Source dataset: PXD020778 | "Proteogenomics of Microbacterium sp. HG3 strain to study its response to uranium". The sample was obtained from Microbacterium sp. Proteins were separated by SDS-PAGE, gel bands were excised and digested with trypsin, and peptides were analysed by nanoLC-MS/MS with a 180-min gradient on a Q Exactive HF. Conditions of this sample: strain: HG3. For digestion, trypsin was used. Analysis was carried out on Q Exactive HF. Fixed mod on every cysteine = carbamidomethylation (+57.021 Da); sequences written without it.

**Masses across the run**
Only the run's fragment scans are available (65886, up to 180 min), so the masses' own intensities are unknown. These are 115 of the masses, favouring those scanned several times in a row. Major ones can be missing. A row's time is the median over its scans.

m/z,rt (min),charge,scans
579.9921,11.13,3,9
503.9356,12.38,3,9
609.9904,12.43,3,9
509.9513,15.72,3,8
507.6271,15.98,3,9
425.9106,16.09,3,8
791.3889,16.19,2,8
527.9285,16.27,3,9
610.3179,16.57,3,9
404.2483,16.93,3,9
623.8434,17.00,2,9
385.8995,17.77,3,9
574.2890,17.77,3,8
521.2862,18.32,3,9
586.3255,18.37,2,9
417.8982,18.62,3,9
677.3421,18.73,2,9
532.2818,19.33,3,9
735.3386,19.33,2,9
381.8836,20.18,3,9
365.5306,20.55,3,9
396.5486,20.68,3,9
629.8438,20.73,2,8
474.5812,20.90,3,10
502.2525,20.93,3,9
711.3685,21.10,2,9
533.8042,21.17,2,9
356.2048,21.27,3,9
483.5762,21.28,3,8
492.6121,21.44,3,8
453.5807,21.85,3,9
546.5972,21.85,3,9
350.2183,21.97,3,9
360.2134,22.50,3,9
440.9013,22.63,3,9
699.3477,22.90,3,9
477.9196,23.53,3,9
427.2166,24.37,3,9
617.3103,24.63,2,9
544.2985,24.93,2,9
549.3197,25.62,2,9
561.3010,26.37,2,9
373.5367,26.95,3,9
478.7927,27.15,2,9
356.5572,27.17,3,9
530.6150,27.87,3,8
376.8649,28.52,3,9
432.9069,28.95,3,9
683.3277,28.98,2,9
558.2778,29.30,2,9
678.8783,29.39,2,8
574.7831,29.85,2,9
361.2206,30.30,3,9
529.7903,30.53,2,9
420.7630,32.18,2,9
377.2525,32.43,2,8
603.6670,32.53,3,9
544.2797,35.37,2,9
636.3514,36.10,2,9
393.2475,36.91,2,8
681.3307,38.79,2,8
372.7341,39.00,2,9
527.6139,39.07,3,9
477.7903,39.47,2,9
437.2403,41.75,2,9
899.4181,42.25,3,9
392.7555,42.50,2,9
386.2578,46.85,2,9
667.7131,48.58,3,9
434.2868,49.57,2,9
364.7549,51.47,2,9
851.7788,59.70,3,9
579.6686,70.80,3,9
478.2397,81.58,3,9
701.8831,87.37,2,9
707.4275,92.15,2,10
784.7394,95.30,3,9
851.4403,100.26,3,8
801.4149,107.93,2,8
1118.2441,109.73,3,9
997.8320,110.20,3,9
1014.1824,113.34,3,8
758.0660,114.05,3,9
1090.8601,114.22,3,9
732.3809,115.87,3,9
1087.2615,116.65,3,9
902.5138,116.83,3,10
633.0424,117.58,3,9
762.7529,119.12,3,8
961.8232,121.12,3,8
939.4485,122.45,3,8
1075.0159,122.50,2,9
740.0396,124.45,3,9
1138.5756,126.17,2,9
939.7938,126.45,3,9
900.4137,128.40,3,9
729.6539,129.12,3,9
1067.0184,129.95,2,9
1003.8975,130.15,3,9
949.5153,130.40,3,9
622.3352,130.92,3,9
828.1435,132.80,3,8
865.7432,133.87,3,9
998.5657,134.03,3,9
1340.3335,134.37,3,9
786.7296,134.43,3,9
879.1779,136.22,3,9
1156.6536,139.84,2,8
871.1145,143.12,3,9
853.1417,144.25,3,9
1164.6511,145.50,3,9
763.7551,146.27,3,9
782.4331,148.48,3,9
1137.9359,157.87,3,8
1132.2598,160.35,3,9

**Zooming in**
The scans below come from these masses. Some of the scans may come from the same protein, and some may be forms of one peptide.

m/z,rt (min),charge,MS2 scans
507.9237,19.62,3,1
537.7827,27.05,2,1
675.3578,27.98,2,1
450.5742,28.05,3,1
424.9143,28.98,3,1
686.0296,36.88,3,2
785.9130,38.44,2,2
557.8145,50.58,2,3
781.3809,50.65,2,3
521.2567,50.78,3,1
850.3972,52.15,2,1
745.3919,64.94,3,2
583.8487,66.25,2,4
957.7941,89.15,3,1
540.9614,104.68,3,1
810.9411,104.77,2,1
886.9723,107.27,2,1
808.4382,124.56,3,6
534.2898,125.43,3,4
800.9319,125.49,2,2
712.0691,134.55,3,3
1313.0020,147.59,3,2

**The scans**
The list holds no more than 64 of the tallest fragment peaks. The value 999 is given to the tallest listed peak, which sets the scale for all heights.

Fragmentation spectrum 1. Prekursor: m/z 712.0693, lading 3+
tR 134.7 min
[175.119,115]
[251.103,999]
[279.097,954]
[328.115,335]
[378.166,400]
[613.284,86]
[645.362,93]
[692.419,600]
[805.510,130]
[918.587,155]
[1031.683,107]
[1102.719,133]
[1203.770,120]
Annotated peaks:
- 175.12: y1+
- 251.10: a2+
- 279.10: b2+
- 328.12: internal-PDD
- 378.17: b3+
- 613.28: internal-PDDITA
- 692.42: y6+
- 805.51: y7+
- 918.59: y8+
- 1031.68: y9+
- 1102.72: y10+
- 1203.77: y11+
ID: DYVIPDDITALLIPVLAHR
P(correct): 0.99

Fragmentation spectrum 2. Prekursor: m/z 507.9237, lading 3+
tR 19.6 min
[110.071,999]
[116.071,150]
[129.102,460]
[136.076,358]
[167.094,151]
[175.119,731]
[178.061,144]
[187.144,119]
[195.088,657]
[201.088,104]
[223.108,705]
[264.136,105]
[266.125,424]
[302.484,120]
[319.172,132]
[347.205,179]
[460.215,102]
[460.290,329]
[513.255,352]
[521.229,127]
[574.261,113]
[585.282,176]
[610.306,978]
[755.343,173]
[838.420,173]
Annotated peaks:
- 110.07: immonium H
- 167.09: a2+
- 175.12: y1+
- 195.09: b2+
- 266.13: b3+
- 319.17: y3+
- 513.26: y5+
- 585.28: b6+
- 610.31: y6+
- 838.42: y8+
ID: GHAFTAVDLPGHGSR
P(correct): 0.99

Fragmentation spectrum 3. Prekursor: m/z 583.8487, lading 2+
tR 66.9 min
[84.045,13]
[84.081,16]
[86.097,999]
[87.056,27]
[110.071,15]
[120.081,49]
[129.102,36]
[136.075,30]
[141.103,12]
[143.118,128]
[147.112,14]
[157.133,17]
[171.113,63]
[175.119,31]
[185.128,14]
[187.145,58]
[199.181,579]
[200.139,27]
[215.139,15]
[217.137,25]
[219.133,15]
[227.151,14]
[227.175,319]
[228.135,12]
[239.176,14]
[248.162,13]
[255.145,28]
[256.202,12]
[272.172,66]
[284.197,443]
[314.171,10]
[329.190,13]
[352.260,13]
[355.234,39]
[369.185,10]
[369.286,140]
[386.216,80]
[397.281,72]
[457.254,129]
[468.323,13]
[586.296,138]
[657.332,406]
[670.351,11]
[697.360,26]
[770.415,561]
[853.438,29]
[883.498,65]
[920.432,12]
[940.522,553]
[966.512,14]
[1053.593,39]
Annotated peaks:
- 84.05: immonium E-H2O
- 86.10: immonium L/I
- 143.12: internal-LG-CO
- 157.13: internal-LA-CO
- 171.11: internal-LG
- 175.12: y1+
- 185.13: internal-LA
- 199.18: a2+
- 227.18: b2+
- 255.15: y2-NH3+
- 256.20: a3+
- 272.17: y2+
- 284.20: b3+
- 314.17: internal-LAE
- 329.19: y3+
- 355.23: internal-GILA
- 369.19: y4-NH3+
- 369.29: a4+
- 386.22: y4+
- 397.28: b4+
- 457.25: y5+
- 586.30: y6+
- 657.33: y7+
- 770.42: y8+
- 883.50: y9+
- 940.52: y10+
ID: LLGILAEAGGPR
P(correct): 0.50
Competing matches: LLGLLAEAGGPR (0.50)
The sequence fits with Ile and with Leu.
Source protein: IclR family transcriptional regulator (F6W70_15040, A0AAD3X234, Microbacterium maritypicum)

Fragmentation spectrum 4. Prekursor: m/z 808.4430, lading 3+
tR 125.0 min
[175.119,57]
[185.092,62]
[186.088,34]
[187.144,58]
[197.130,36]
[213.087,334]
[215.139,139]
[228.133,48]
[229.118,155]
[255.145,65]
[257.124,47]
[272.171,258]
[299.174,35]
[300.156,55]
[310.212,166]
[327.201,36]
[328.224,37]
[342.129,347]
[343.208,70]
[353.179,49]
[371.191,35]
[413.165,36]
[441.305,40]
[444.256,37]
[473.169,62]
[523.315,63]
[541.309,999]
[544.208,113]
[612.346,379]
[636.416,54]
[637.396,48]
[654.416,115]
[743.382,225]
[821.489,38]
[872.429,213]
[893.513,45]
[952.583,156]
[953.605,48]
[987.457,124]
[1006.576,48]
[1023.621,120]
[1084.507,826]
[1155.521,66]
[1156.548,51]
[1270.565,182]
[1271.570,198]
Annotated peaks: none
ID: no confident match

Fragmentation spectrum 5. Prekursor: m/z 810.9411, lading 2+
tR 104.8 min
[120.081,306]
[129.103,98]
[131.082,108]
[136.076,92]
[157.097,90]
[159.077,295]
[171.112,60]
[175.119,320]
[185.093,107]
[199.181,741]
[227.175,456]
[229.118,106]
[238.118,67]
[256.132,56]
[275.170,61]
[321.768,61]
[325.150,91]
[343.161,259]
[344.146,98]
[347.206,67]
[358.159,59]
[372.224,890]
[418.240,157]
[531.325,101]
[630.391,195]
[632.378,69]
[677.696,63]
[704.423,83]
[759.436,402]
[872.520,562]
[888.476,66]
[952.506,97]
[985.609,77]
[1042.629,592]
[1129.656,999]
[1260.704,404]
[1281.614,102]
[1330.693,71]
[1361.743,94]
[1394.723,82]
Annotated peaks:
- 131.08: a2+
- 159.08: b2+
- 171.11: internal-GL
- 175.12: y1+
- 199.18: internal-LL-CO
- 227.18: internal-LL
- 229.12: internal-EV
- 343.16: b4-H2O+
- 347.21: y3+
- 418.24: y4+
- 531.33: y5+
- 630.39: y6+
- 759.44: y7+
- 872.52: y8+
- 985.61: y9+
- 1042.63: y10+
- 1129.66: y11+
- 1260.70: y12+
- 1361.74: y13+
ID: SATTMSGLLEVLATAR
P(correct): 0.90
Source protein: IclR family transcriptional regulator (F6W70_15040, A0AAD3X234, Microbacterium maritypicum)

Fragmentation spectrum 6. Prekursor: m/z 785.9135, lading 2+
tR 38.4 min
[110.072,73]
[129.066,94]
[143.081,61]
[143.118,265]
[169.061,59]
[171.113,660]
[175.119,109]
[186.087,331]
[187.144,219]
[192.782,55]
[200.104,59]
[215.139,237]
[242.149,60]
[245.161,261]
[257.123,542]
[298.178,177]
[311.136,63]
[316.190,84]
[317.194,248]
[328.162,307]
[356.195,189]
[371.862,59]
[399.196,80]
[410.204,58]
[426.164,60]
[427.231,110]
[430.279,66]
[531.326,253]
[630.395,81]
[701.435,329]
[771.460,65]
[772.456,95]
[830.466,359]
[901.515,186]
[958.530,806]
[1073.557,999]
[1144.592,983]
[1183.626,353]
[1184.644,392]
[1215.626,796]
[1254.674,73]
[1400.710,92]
Annotated peaks:
- 129.07: internal-AG
- 143.08: internal-AA
- 143.12: a2+
- 171.11: b2+
- 175.12: y1+
- 186.09: internal-GQ
- 187.14: internal-TL-CO
- 200.10: internal-QA
- 215.14: internal-TL
- 257.12: internal-AGQ
- 317.19: y3+
- 328.16: internal-AGQA
- 356.20: b4+
- 410.20: b5-NH3+
- 427.23: b5+
- 430.28: y4+
- 531.33: y5+
- 630.40: y6+
- 701.44: y7+
- 830.47: y8+
- 901.52: y9+
- 958.53: y10+
- 1073.56: y11+
- 1144.59: y12+
- 1215.63: y13+
- 1400.71: y15+
ID: VAGQAADGAEAVTLAAR
P(correct): 0.99

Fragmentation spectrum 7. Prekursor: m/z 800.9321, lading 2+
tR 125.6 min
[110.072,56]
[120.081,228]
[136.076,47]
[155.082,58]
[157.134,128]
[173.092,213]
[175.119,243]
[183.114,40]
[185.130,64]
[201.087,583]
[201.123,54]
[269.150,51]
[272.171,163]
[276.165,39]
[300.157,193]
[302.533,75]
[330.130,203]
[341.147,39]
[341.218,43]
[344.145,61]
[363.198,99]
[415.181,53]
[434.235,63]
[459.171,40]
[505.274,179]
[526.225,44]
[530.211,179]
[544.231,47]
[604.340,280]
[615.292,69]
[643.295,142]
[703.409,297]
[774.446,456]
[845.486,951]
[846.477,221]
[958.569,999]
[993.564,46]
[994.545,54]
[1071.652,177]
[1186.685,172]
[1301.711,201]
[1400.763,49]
Annotated peaks:
- 157.13: internal-IA-CO
- 173.09: a2+
- 175.12: y1+
- 185.13: internal-IA
- 201.09: b2+
- 276.17: y2+
- 300.16: b3+
- 330.13: internal-VDD
- 341.22: internal-AAVV
- 344.15: internal-EVD
- 363.20: y3+
- 415.18: b4+
- 434.24: y4+
- 459.17: internal-EVDD
- 505.27: y5+
- 530.21: b5+
- 604.34: y6+
- 643.30: b6+
- 703.41: y7+
- 774.45: y8+
- 845.49: y9+
- 958.57: y10+
- 1071.65: y11+
- 1186.69: y12+
- 1301.71: y13+
- 1400.76: y14+
ID: AEVDDIIAAVVAASTR
P(correct): 0.99

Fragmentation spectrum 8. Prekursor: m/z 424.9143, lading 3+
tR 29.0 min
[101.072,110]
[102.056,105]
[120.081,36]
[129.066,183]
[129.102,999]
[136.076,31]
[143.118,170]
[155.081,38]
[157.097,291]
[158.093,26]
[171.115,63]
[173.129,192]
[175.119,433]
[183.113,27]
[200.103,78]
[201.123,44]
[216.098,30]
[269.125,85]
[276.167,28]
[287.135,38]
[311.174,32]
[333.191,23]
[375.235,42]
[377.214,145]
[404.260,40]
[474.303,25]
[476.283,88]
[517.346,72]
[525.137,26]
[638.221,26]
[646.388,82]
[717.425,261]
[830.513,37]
Annotated peaks:
- 101.07: internal-AG-CO
- 102.06: immonium E
- 129.07: internal-AG
- 129.10: a2+
- 143.12: internal-VA-CO
- 157.10: b2+
- 158.09: y1-NH3+
- 171.12: internal-VA
- 173.13: internal-SI-CO
- 175.12: y1+
- 183.11: internal-SI-H2O
- 200.10: internal-AGA
- 201.12: internal-SI
- 216.10: internal-GAS
- 287.14: internal-AGAS
- 404.26: y3+
- 517.35: y4+
- 646.39: y5+
- 717.43: y6+
- 830.51: y7+
ID: GVAGASIAEITKR
P(correct): 0.99

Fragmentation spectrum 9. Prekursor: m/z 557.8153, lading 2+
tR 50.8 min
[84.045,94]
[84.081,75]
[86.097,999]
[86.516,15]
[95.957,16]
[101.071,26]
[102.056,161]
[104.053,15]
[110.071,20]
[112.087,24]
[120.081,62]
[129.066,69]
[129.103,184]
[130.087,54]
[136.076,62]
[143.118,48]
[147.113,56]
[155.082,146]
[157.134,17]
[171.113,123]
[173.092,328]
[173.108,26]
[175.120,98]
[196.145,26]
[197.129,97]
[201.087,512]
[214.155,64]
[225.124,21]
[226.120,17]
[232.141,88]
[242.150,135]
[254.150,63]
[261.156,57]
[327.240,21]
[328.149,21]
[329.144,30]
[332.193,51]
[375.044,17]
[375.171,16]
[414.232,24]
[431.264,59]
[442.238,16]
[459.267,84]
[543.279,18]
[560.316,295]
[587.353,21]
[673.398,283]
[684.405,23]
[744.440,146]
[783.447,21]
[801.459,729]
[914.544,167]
Annotated peaks:
- 84.05: immonium E-H2O
- 86.10: immonium L/I
- 101.07: internal-GA-CO
- 102.06: immonium E
- 112.09: immonium R-NH3
- 129.07: internal-GA
- 143.12: internal-IG-CO
- 171.11: internal-IG
- 173.09: a2+
- 175.12: y1+
- 201.09: b2+
- 232.14: y2+
- 242.15: internal-IGA
- 459.27: y4+
- 560.32: y5+
- 673.40: y6+
- 744.44: y7+
- 783.45: y8-H2O+
- 801.46: y8+
- 914.54: y9+
ID: AEIGALTNLGR
P(correct): 0.99

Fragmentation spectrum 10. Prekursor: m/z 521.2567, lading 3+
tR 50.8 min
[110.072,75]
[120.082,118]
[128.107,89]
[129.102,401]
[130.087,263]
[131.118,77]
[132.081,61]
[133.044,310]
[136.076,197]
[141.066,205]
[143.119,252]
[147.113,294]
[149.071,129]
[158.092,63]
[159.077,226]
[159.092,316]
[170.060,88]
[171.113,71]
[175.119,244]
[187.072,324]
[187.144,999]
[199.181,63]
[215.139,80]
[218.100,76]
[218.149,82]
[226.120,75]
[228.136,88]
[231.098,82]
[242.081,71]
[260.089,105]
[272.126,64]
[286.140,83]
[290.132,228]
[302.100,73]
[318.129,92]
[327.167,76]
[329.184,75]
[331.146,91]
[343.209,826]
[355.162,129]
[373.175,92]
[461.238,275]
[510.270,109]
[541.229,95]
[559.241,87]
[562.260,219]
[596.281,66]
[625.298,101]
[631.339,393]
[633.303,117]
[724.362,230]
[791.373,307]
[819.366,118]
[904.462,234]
Annotated peaks:
- 129.10: y1-H2O+
- 130.09: y1-NH3+
- 133.04: immonium C(cam)
- 147.11: y1+
- 159.08: a2+
- 187.07: b2+
- 218.15: y2+
- 286.14: internal-GID
- 302.10: internal-DEG
- 329.18: y3-NH3+
- 331.15: internal-ICG
- 373.18: internal-EGSV
- 461.24: y4+
- 541.23: b6-H2O+
- 559.24: b6+
- 631.34: y6+
- 791.37: y7+
- 904.46: y8+
ID: ADEGSVVICGIDQAK
P(correct): 0.99

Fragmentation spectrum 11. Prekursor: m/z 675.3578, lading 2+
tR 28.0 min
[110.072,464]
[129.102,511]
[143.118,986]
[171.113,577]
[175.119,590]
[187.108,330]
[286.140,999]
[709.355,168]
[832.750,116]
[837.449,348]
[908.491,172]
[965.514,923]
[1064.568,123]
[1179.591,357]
Annotated peaks:
- 143.12: a2+
- 171.11: b2+
- 175.12: y1+
- 286.14: b3+
- 709.36: y5+
- 837.45: y6+
- 908.49: y7+
- 965.51: y8+
- 1064.57: y9+
- 1179.59: y10+
ID: GIDVGAKEEIYR
P(correct): 0.99
Source protein: Sugar ABC transporter ATP-binding protein (NMQ05_16050, A0ACD4B5C2, Microbacterium maritypicum)

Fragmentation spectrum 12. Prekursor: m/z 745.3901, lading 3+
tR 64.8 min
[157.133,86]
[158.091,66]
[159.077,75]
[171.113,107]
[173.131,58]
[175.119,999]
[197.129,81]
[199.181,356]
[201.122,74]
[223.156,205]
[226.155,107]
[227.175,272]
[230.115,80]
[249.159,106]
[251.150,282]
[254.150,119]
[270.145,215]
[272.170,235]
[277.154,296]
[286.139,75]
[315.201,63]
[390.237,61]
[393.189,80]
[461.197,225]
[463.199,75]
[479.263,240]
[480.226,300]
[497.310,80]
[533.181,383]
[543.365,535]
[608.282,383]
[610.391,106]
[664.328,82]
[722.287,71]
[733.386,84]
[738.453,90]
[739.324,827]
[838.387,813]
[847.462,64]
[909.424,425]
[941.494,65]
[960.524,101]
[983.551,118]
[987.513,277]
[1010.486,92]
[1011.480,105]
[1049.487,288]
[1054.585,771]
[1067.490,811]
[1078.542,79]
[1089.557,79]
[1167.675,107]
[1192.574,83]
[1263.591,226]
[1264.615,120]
Annotated peaks:
- 158.09: y1-NH3+
- 159.08: internal-TG
- 171.11: internal-GI
- 175.12: y1+
- 199.18: internal-II-CO
- 226.16: b2+
- 227.18: internal-II
- 230.12: internal-TGA
- 249.16: b5++
- 393.19: y3+
- 463.20: y4-NH3+
- 480.23: y4+
- 497.31: b5+
- 608.28: y5+
- 610.39: b6+
- 722.29: y6-NH3+
- 738.45: b8+
- 739.32: y6+
- 838.39: y7+
- 909.42: y8+
- 983.55: b11+
- 1010.49: y9+
- 1049.49: y10-H2O+
- 1054.59: b12+
- 1067.49: y10+
- 1167.68: b13+
ID: KPTGIIGASTGAIGTAVMQSSMR
P(correct): 0.99

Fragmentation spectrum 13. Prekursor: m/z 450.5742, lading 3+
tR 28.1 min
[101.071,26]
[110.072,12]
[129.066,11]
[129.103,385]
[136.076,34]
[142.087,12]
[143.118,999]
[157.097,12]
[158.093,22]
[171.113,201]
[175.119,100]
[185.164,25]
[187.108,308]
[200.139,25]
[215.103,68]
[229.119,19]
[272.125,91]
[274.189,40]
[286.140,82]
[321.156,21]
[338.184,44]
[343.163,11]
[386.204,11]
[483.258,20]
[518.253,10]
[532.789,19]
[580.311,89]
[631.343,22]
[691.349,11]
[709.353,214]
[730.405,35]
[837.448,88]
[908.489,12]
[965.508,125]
The same neutral mass as scan 11, at another charge and at about the same time. Recurring here: that scan's b2+, b3+, y1+, y5+, y6+, y7+ and y8+.
Annotated peaks:
- 101.07: internal-GA-CO
- 129.07: internal-GA
- 129.10: internal-VG-CO
- 136.08: immonium Y
- 143.12: a2+
- 157.10: internal-VG
- 158.09: y1-NH3+
- 171.11: b2+
- 175.12: y1+
- 187.11: internal-DV-CO
- 200.14: internal-AK
- 215.10: internal-DV
- 229.12: internal-ID
- 272.13: internal-DVG
- 286.14: b3+
- 321.16: y2-NH3+
- 338.18: y2+
- 343.16: internal-DVGA
- 386.20: internal-GAKE
- 483.26: y8++
- 532.79: y9++
- 580.31: y4+
- 691.35: y5-H2O+
- 709.35: y5+
- 837.45: y6+
- 908.49: y7+
- 965.51: y8+
ID: GIDVGAKEEIYR
P(correct): 0.99
Source protein: Sugar ABC transporter ATP-binding protein (NMQ05_16050, A0ACD4B5C2, Microbacterium maritypicum)

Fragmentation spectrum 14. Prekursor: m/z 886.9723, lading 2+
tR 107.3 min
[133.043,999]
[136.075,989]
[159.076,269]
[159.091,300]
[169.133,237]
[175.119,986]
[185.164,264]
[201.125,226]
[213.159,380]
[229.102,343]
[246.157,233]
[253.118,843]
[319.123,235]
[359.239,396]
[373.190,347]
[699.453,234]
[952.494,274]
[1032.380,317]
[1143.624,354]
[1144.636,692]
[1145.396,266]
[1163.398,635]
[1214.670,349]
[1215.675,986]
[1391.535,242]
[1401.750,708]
Annotated peaks:
- 133.04: immonium C(cam)
- 159.09: immonium W
- 175.12: y1+
- 185.16: a2+
- 213.16: b2+
- 246.16: y2+
- 359.24: y3+
- 373.19: b3+
- 699.45: y7+
- 1143.62: y11+
- 1214.67: y12+
ID: VLCWADSLEGVAILAR
P(correct): 0.99

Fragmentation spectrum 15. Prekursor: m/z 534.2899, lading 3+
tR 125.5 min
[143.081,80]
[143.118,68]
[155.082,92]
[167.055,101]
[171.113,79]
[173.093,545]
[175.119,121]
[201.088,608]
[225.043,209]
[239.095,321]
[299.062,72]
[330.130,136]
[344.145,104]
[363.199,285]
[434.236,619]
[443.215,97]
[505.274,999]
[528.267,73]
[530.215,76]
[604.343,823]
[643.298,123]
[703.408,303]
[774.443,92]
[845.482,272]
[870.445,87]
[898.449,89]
Same neutral mass as scan 7, at another charge and at about the same time. Shared peaks include that scan's y1+, y3+, y4+, y5+, y6+, y7+, y8+ and y9+.
Annotated peaks:
- 143.08: internal-AA
- 143.12: internal-AV-CO
- 171.11: internal-AV
- 173.09: a2+
- 175.12: y1+
- 201.09: b2+
- 330.13: internal-VDD
- 344.15: internal-EVD
- 363.20: y3+
- 434.24: y4+
- 443.22: internal-VDDI
- 505.27: y5+
- 530.22: b5+
- 604.34: y6+
- 643.30: b6+
- 703.41: y7+
- 774.44: y8+
- 845.48: y9+
- 898.45: b9+
ID: AEVDDIIAAVVAASTR
P(correct): 0.99

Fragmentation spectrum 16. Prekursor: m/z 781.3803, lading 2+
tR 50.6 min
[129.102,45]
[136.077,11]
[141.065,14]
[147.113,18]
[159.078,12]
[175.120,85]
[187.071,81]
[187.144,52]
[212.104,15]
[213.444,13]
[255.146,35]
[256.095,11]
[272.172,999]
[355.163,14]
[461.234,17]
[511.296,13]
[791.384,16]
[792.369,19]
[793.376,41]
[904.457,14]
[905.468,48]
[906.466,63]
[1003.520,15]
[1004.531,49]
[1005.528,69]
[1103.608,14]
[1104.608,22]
Same neutral mass as scan 10, at another charge and at about the same time. The peaks in common include that scan's b2+, y1+, y4+, y7+ and y8+.
Annotated peaks:
- 129.10: y1-H2O+
- 147.11: y1+
- 159.08: a2+
- 187.07: b2+
- 461.23: y4+
- 791.38: y7+
- 904.46: y8+
- 1003.52: y9+
ID: ADEGSVVICGIDQAK
P(correct): 0.90

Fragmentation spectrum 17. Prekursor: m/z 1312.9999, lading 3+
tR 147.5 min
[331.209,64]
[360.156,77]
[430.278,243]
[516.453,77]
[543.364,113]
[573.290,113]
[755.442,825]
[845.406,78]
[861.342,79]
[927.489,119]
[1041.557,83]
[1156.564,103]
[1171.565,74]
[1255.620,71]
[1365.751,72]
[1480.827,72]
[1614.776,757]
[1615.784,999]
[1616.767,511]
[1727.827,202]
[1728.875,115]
Annotated peaks:
- 331.21: y3+
- 360.16: internal-PFD
- 430.28: y4+
- 543.36: y5+
- 573.29: b6+
- 755.44: y7+
- 845.41: b9+
- 927.49: y9+
- 1156.56: y11+
- 1255.62: y12+
- 1614.78: y15+
- 1615.78: y15+ isotope
ID: STAAELSANPDLPLALVGDFNIIPFDVDNGDPDIVVGR
P(correct): 0.90

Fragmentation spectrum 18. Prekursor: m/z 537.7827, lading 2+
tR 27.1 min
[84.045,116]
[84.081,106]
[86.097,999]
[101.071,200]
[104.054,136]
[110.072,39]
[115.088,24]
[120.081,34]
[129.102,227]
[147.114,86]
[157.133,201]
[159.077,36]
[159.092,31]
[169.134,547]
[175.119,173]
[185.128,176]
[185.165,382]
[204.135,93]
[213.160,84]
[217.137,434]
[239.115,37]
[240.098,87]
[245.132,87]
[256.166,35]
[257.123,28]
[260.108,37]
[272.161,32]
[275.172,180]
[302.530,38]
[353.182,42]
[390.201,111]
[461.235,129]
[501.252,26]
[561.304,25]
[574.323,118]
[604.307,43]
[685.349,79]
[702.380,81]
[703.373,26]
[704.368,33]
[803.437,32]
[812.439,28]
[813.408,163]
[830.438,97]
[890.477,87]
Annotated peaks:
- 84.05: immonium Q-NH3
- 84.08: immonium K-NH3
- 86.10: immonium L/I
- 101.07: immonium Q
- 104.05: immonium M
- 129.10: y1-H2O+
- 147.11: y1+
- 157.13: internal-LA-CO
- 185.13: internal-LA
- 204.14: y2+
- 217.14: a2+
- 245.13: b2+
- 257.12: internal-QQ
- 260.11: internal-MQ
- 275.17: y3+
- 390.20: y4+
- 461.24: y5+
- 501.25: b4+
- 574.32: y6+
- 685.35: y7-NH3+
- 702.38: y7+
- 812.44: y8-H2O+
- 813.41: y8-NH3+
- 830.44: y8+
ID: LMQQLADAGK
P(correct): 0.99
Source protein: Sugar ABC transporter ATP-binding protein (NMQ05_16050, A0ACD4B5C2, Microbacterium maritypicum)

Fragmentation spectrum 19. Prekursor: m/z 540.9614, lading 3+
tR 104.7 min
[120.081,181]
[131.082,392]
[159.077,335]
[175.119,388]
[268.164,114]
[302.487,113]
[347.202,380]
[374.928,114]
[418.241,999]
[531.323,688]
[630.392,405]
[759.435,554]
Same neutral mass as scan 5, at another charge and at about the same time. The peaks in common include scan 5's b2+, y1+, y3+, y4+, y5+, y6+ and y7+.
Annotated peaks:
- 131.08: a2+
- 159.08: b2+
- 175.12: y1+
- 347.20: y3+
- 418.24: y4+
- 531.32: y5+
- 630.39: y6+
- 759.44: y7+
ID: SATTMSGLLEVLATAR
P(correct): 0.90
Source protein: IclR family transcriptional regulator (F6W70_15040, A0AAD3X234, Microbacterium maritypicum)

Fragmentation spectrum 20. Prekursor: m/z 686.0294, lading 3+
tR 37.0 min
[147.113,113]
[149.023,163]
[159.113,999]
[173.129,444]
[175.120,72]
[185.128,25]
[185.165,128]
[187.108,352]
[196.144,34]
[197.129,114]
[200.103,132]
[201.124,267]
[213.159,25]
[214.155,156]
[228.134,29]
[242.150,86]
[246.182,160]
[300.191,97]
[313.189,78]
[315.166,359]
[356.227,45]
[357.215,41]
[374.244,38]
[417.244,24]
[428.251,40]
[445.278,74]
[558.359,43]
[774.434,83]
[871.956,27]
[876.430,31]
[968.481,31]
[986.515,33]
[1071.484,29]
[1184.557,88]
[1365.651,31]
Annotated peaks:
- 147.11: y1+
- 159.11: a2+
- 185.13: internal-IA
- 187.11: b2+
- 200.10: internal-AQ
- 214.16: internal-QI-CO
- 228.13: internal-VQ
- 242.15: internal-QI
- 246.18: y2+
- 313.19: internal-QIA
- 315.17: b3+
- 356.23: y3-H2O+
- 357.22: y3-NH3+
- 374.24: y3+
- 428.25: b4+
- 445.28: y4+
- 558.36: y5+
- 774.43: y7+
- 986.52: y9+
ID: SVQIAQADRTPDSELAQVK
P(correct): 0.99

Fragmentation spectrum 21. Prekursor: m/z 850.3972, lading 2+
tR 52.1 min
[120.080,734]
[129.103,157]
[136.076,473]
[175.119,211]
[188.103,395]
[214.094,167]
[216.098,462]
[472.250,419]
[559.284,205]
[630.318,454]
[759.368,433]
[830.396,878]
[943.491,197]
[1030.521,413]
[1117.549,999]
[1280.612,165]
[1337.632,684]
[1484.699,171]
Annotated peaks:
- 120.08: immonium F
- 136.08: immonium Y
- 175.12: y1+
- 188.10: a2+
- 216.10: b2+
- 472.25: y4+
- 559.28: y5+
- 630.32: y6+
- 759.37: y7+
- 830.40: y8+
- 943.49: y9+
- 1030.52: y10+
- 1117.55: y11+
- 1280.61: y12+
- 1337.63: y13+
- 1484.70: y14+
ID: NTFGYSSLAEASPAER
P(correct): 0.99

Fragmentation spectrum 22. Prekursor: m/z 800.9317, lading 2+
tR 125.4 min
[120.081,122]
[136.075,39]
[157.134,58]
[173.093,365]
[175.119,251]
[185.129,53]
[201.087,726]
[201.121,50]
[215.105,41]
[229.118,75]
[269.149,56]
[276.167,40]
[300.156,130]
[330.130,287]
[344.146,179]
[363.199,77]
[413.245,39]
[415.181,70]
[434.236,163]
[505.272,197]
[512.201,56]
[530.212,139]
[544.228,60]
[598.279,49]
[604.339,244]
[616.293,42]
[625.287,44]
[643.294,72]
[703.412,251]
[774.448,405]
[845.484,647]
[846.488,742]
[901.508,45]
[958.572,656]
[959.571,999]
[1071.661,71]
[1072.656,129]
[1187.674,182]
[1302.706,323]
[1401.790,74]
The same precursor as scan 7 and at about the same time. Recurring here: scan 7's y4+, y5+, y6+, y7+, y8+, y9+, y10+ and y11+.
Annotated peaks:
- 157.13: internal-IA-CO
- 173.09: a2+
- 175.12: y1+
- 185.13: internal-IA
- 201.09: b2+
- 215.11: internal-VD
- 229.12: internal-EV
- 276.17: y2+
- 300.16: b3+
- 330.13: internal-VDD
- 344.15: internal-EVD
- 363.20: y3+
- 415.18: b4+
- 434.24: y4+
- 505.27: y5+
- 512.20: b5-H2O+
- 530.21: b5+
- 604.34: y6+
- 625.29: b6-H2O+
- 643.29: b6+
- 703.41: y7+
- 774.45: y8+
- 845.48: y9+
- 958.57: y10+
- 1071.66: y11+
ID: AEVDDIIAAVVAASTR
P(correct): 0.99

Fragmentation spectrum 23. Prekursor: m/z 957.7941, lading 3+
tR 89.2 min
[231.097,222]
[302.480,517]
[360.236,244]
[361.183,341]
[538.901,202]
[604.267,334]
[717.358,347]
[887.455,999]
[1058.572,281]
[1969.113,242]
Annotated peaks:
- 361.18: y3+
- 604.27: y6+
- 717.36: y7+
- 887.46: y9+
ID: TRFWLGGYGPAM[+15.9949]DGSAEGIGLLAGDEGR at M+2
P(correct): 0.55

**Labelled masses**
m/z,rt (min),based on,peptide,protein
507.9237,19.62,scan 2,GHAFTAVDLPGHGSR,-
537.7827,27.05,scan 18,LMQQLADAGK,Sugar ABC transporter ATP-binding protein (A0ACD4B5C2)
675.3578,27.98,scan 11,GIDVGAKEEIYR,Sugar ABC transporter ATP-binding protein (A0ACD4B5C2)
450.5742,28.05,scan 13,GIDVGAKEEIYR,Sugar ABC transporter ATP-binding protein (A0ACD4B5C2)
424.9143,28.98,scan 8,GVAGASIAEITKR,-
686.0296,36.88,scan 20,SVQIAQADRTPDSELAQVK,-
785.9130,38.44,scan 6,VAGQAADGAEAVTLAAR,-
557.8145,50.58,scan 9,AEIGALTNLGR,-
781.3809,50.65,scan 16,ADEGSVVICGIDQAK,-
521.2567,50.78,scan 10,ADEGSVVICGIDQAK,-
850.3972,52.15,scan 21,NTFGYSSLAEASPAER,-
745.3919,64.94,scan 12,KPTGIIGASTGAIGTAVMQSSMR,-
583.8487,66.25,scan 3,LLGILAEAGGPR (I or L uncertain),IclR family transcriptional regulator (A0AAD3X234)
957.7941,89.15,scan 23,TRFWLGGYGPAM[+15.9949]DGSAEGIGLLAGDEGR at M+2 (uncertain),-
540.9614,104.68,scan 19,SATTMSGLLEVLATAR,IclR family transcriptional regulator (A0AAD3X234)
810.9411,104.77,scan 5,SATTMSGLLEVLATAR,IclR family transcriptional regulator (A0AAD3X234)
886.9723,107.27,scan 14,VLCWADSLEGVAILAR,-
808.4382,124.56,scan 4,unknown,-
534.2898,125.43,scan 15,AEVDDIIAAVVAASTR,-
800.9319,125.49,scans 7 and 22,AEVDDIIAAVVAASTR,-
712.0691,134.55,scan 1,DYVIPDDITALLIPVLAHR,-
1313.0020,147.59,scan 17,STAAELSANPDLPLALVGDFNIIPFDVDNGDPDIVVGR,-

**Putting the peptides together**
- Scans 3, 5 and 19: 2 peptides of IclR family transcriptional regulator (F6W70_15040, A0AAD3X234, Microbacterium maritypicum). These scans cover residues 21-32 and 175-190 of its 262 residues.
- Scans 11, 13 and 18: 2 peptides of Sugar ABC transporter ATP-binding protein (NMQ05_16050, A0ACD4B5C2, Microbacterium maritypicum). These scans cover residues 428-449 of its 500 residues.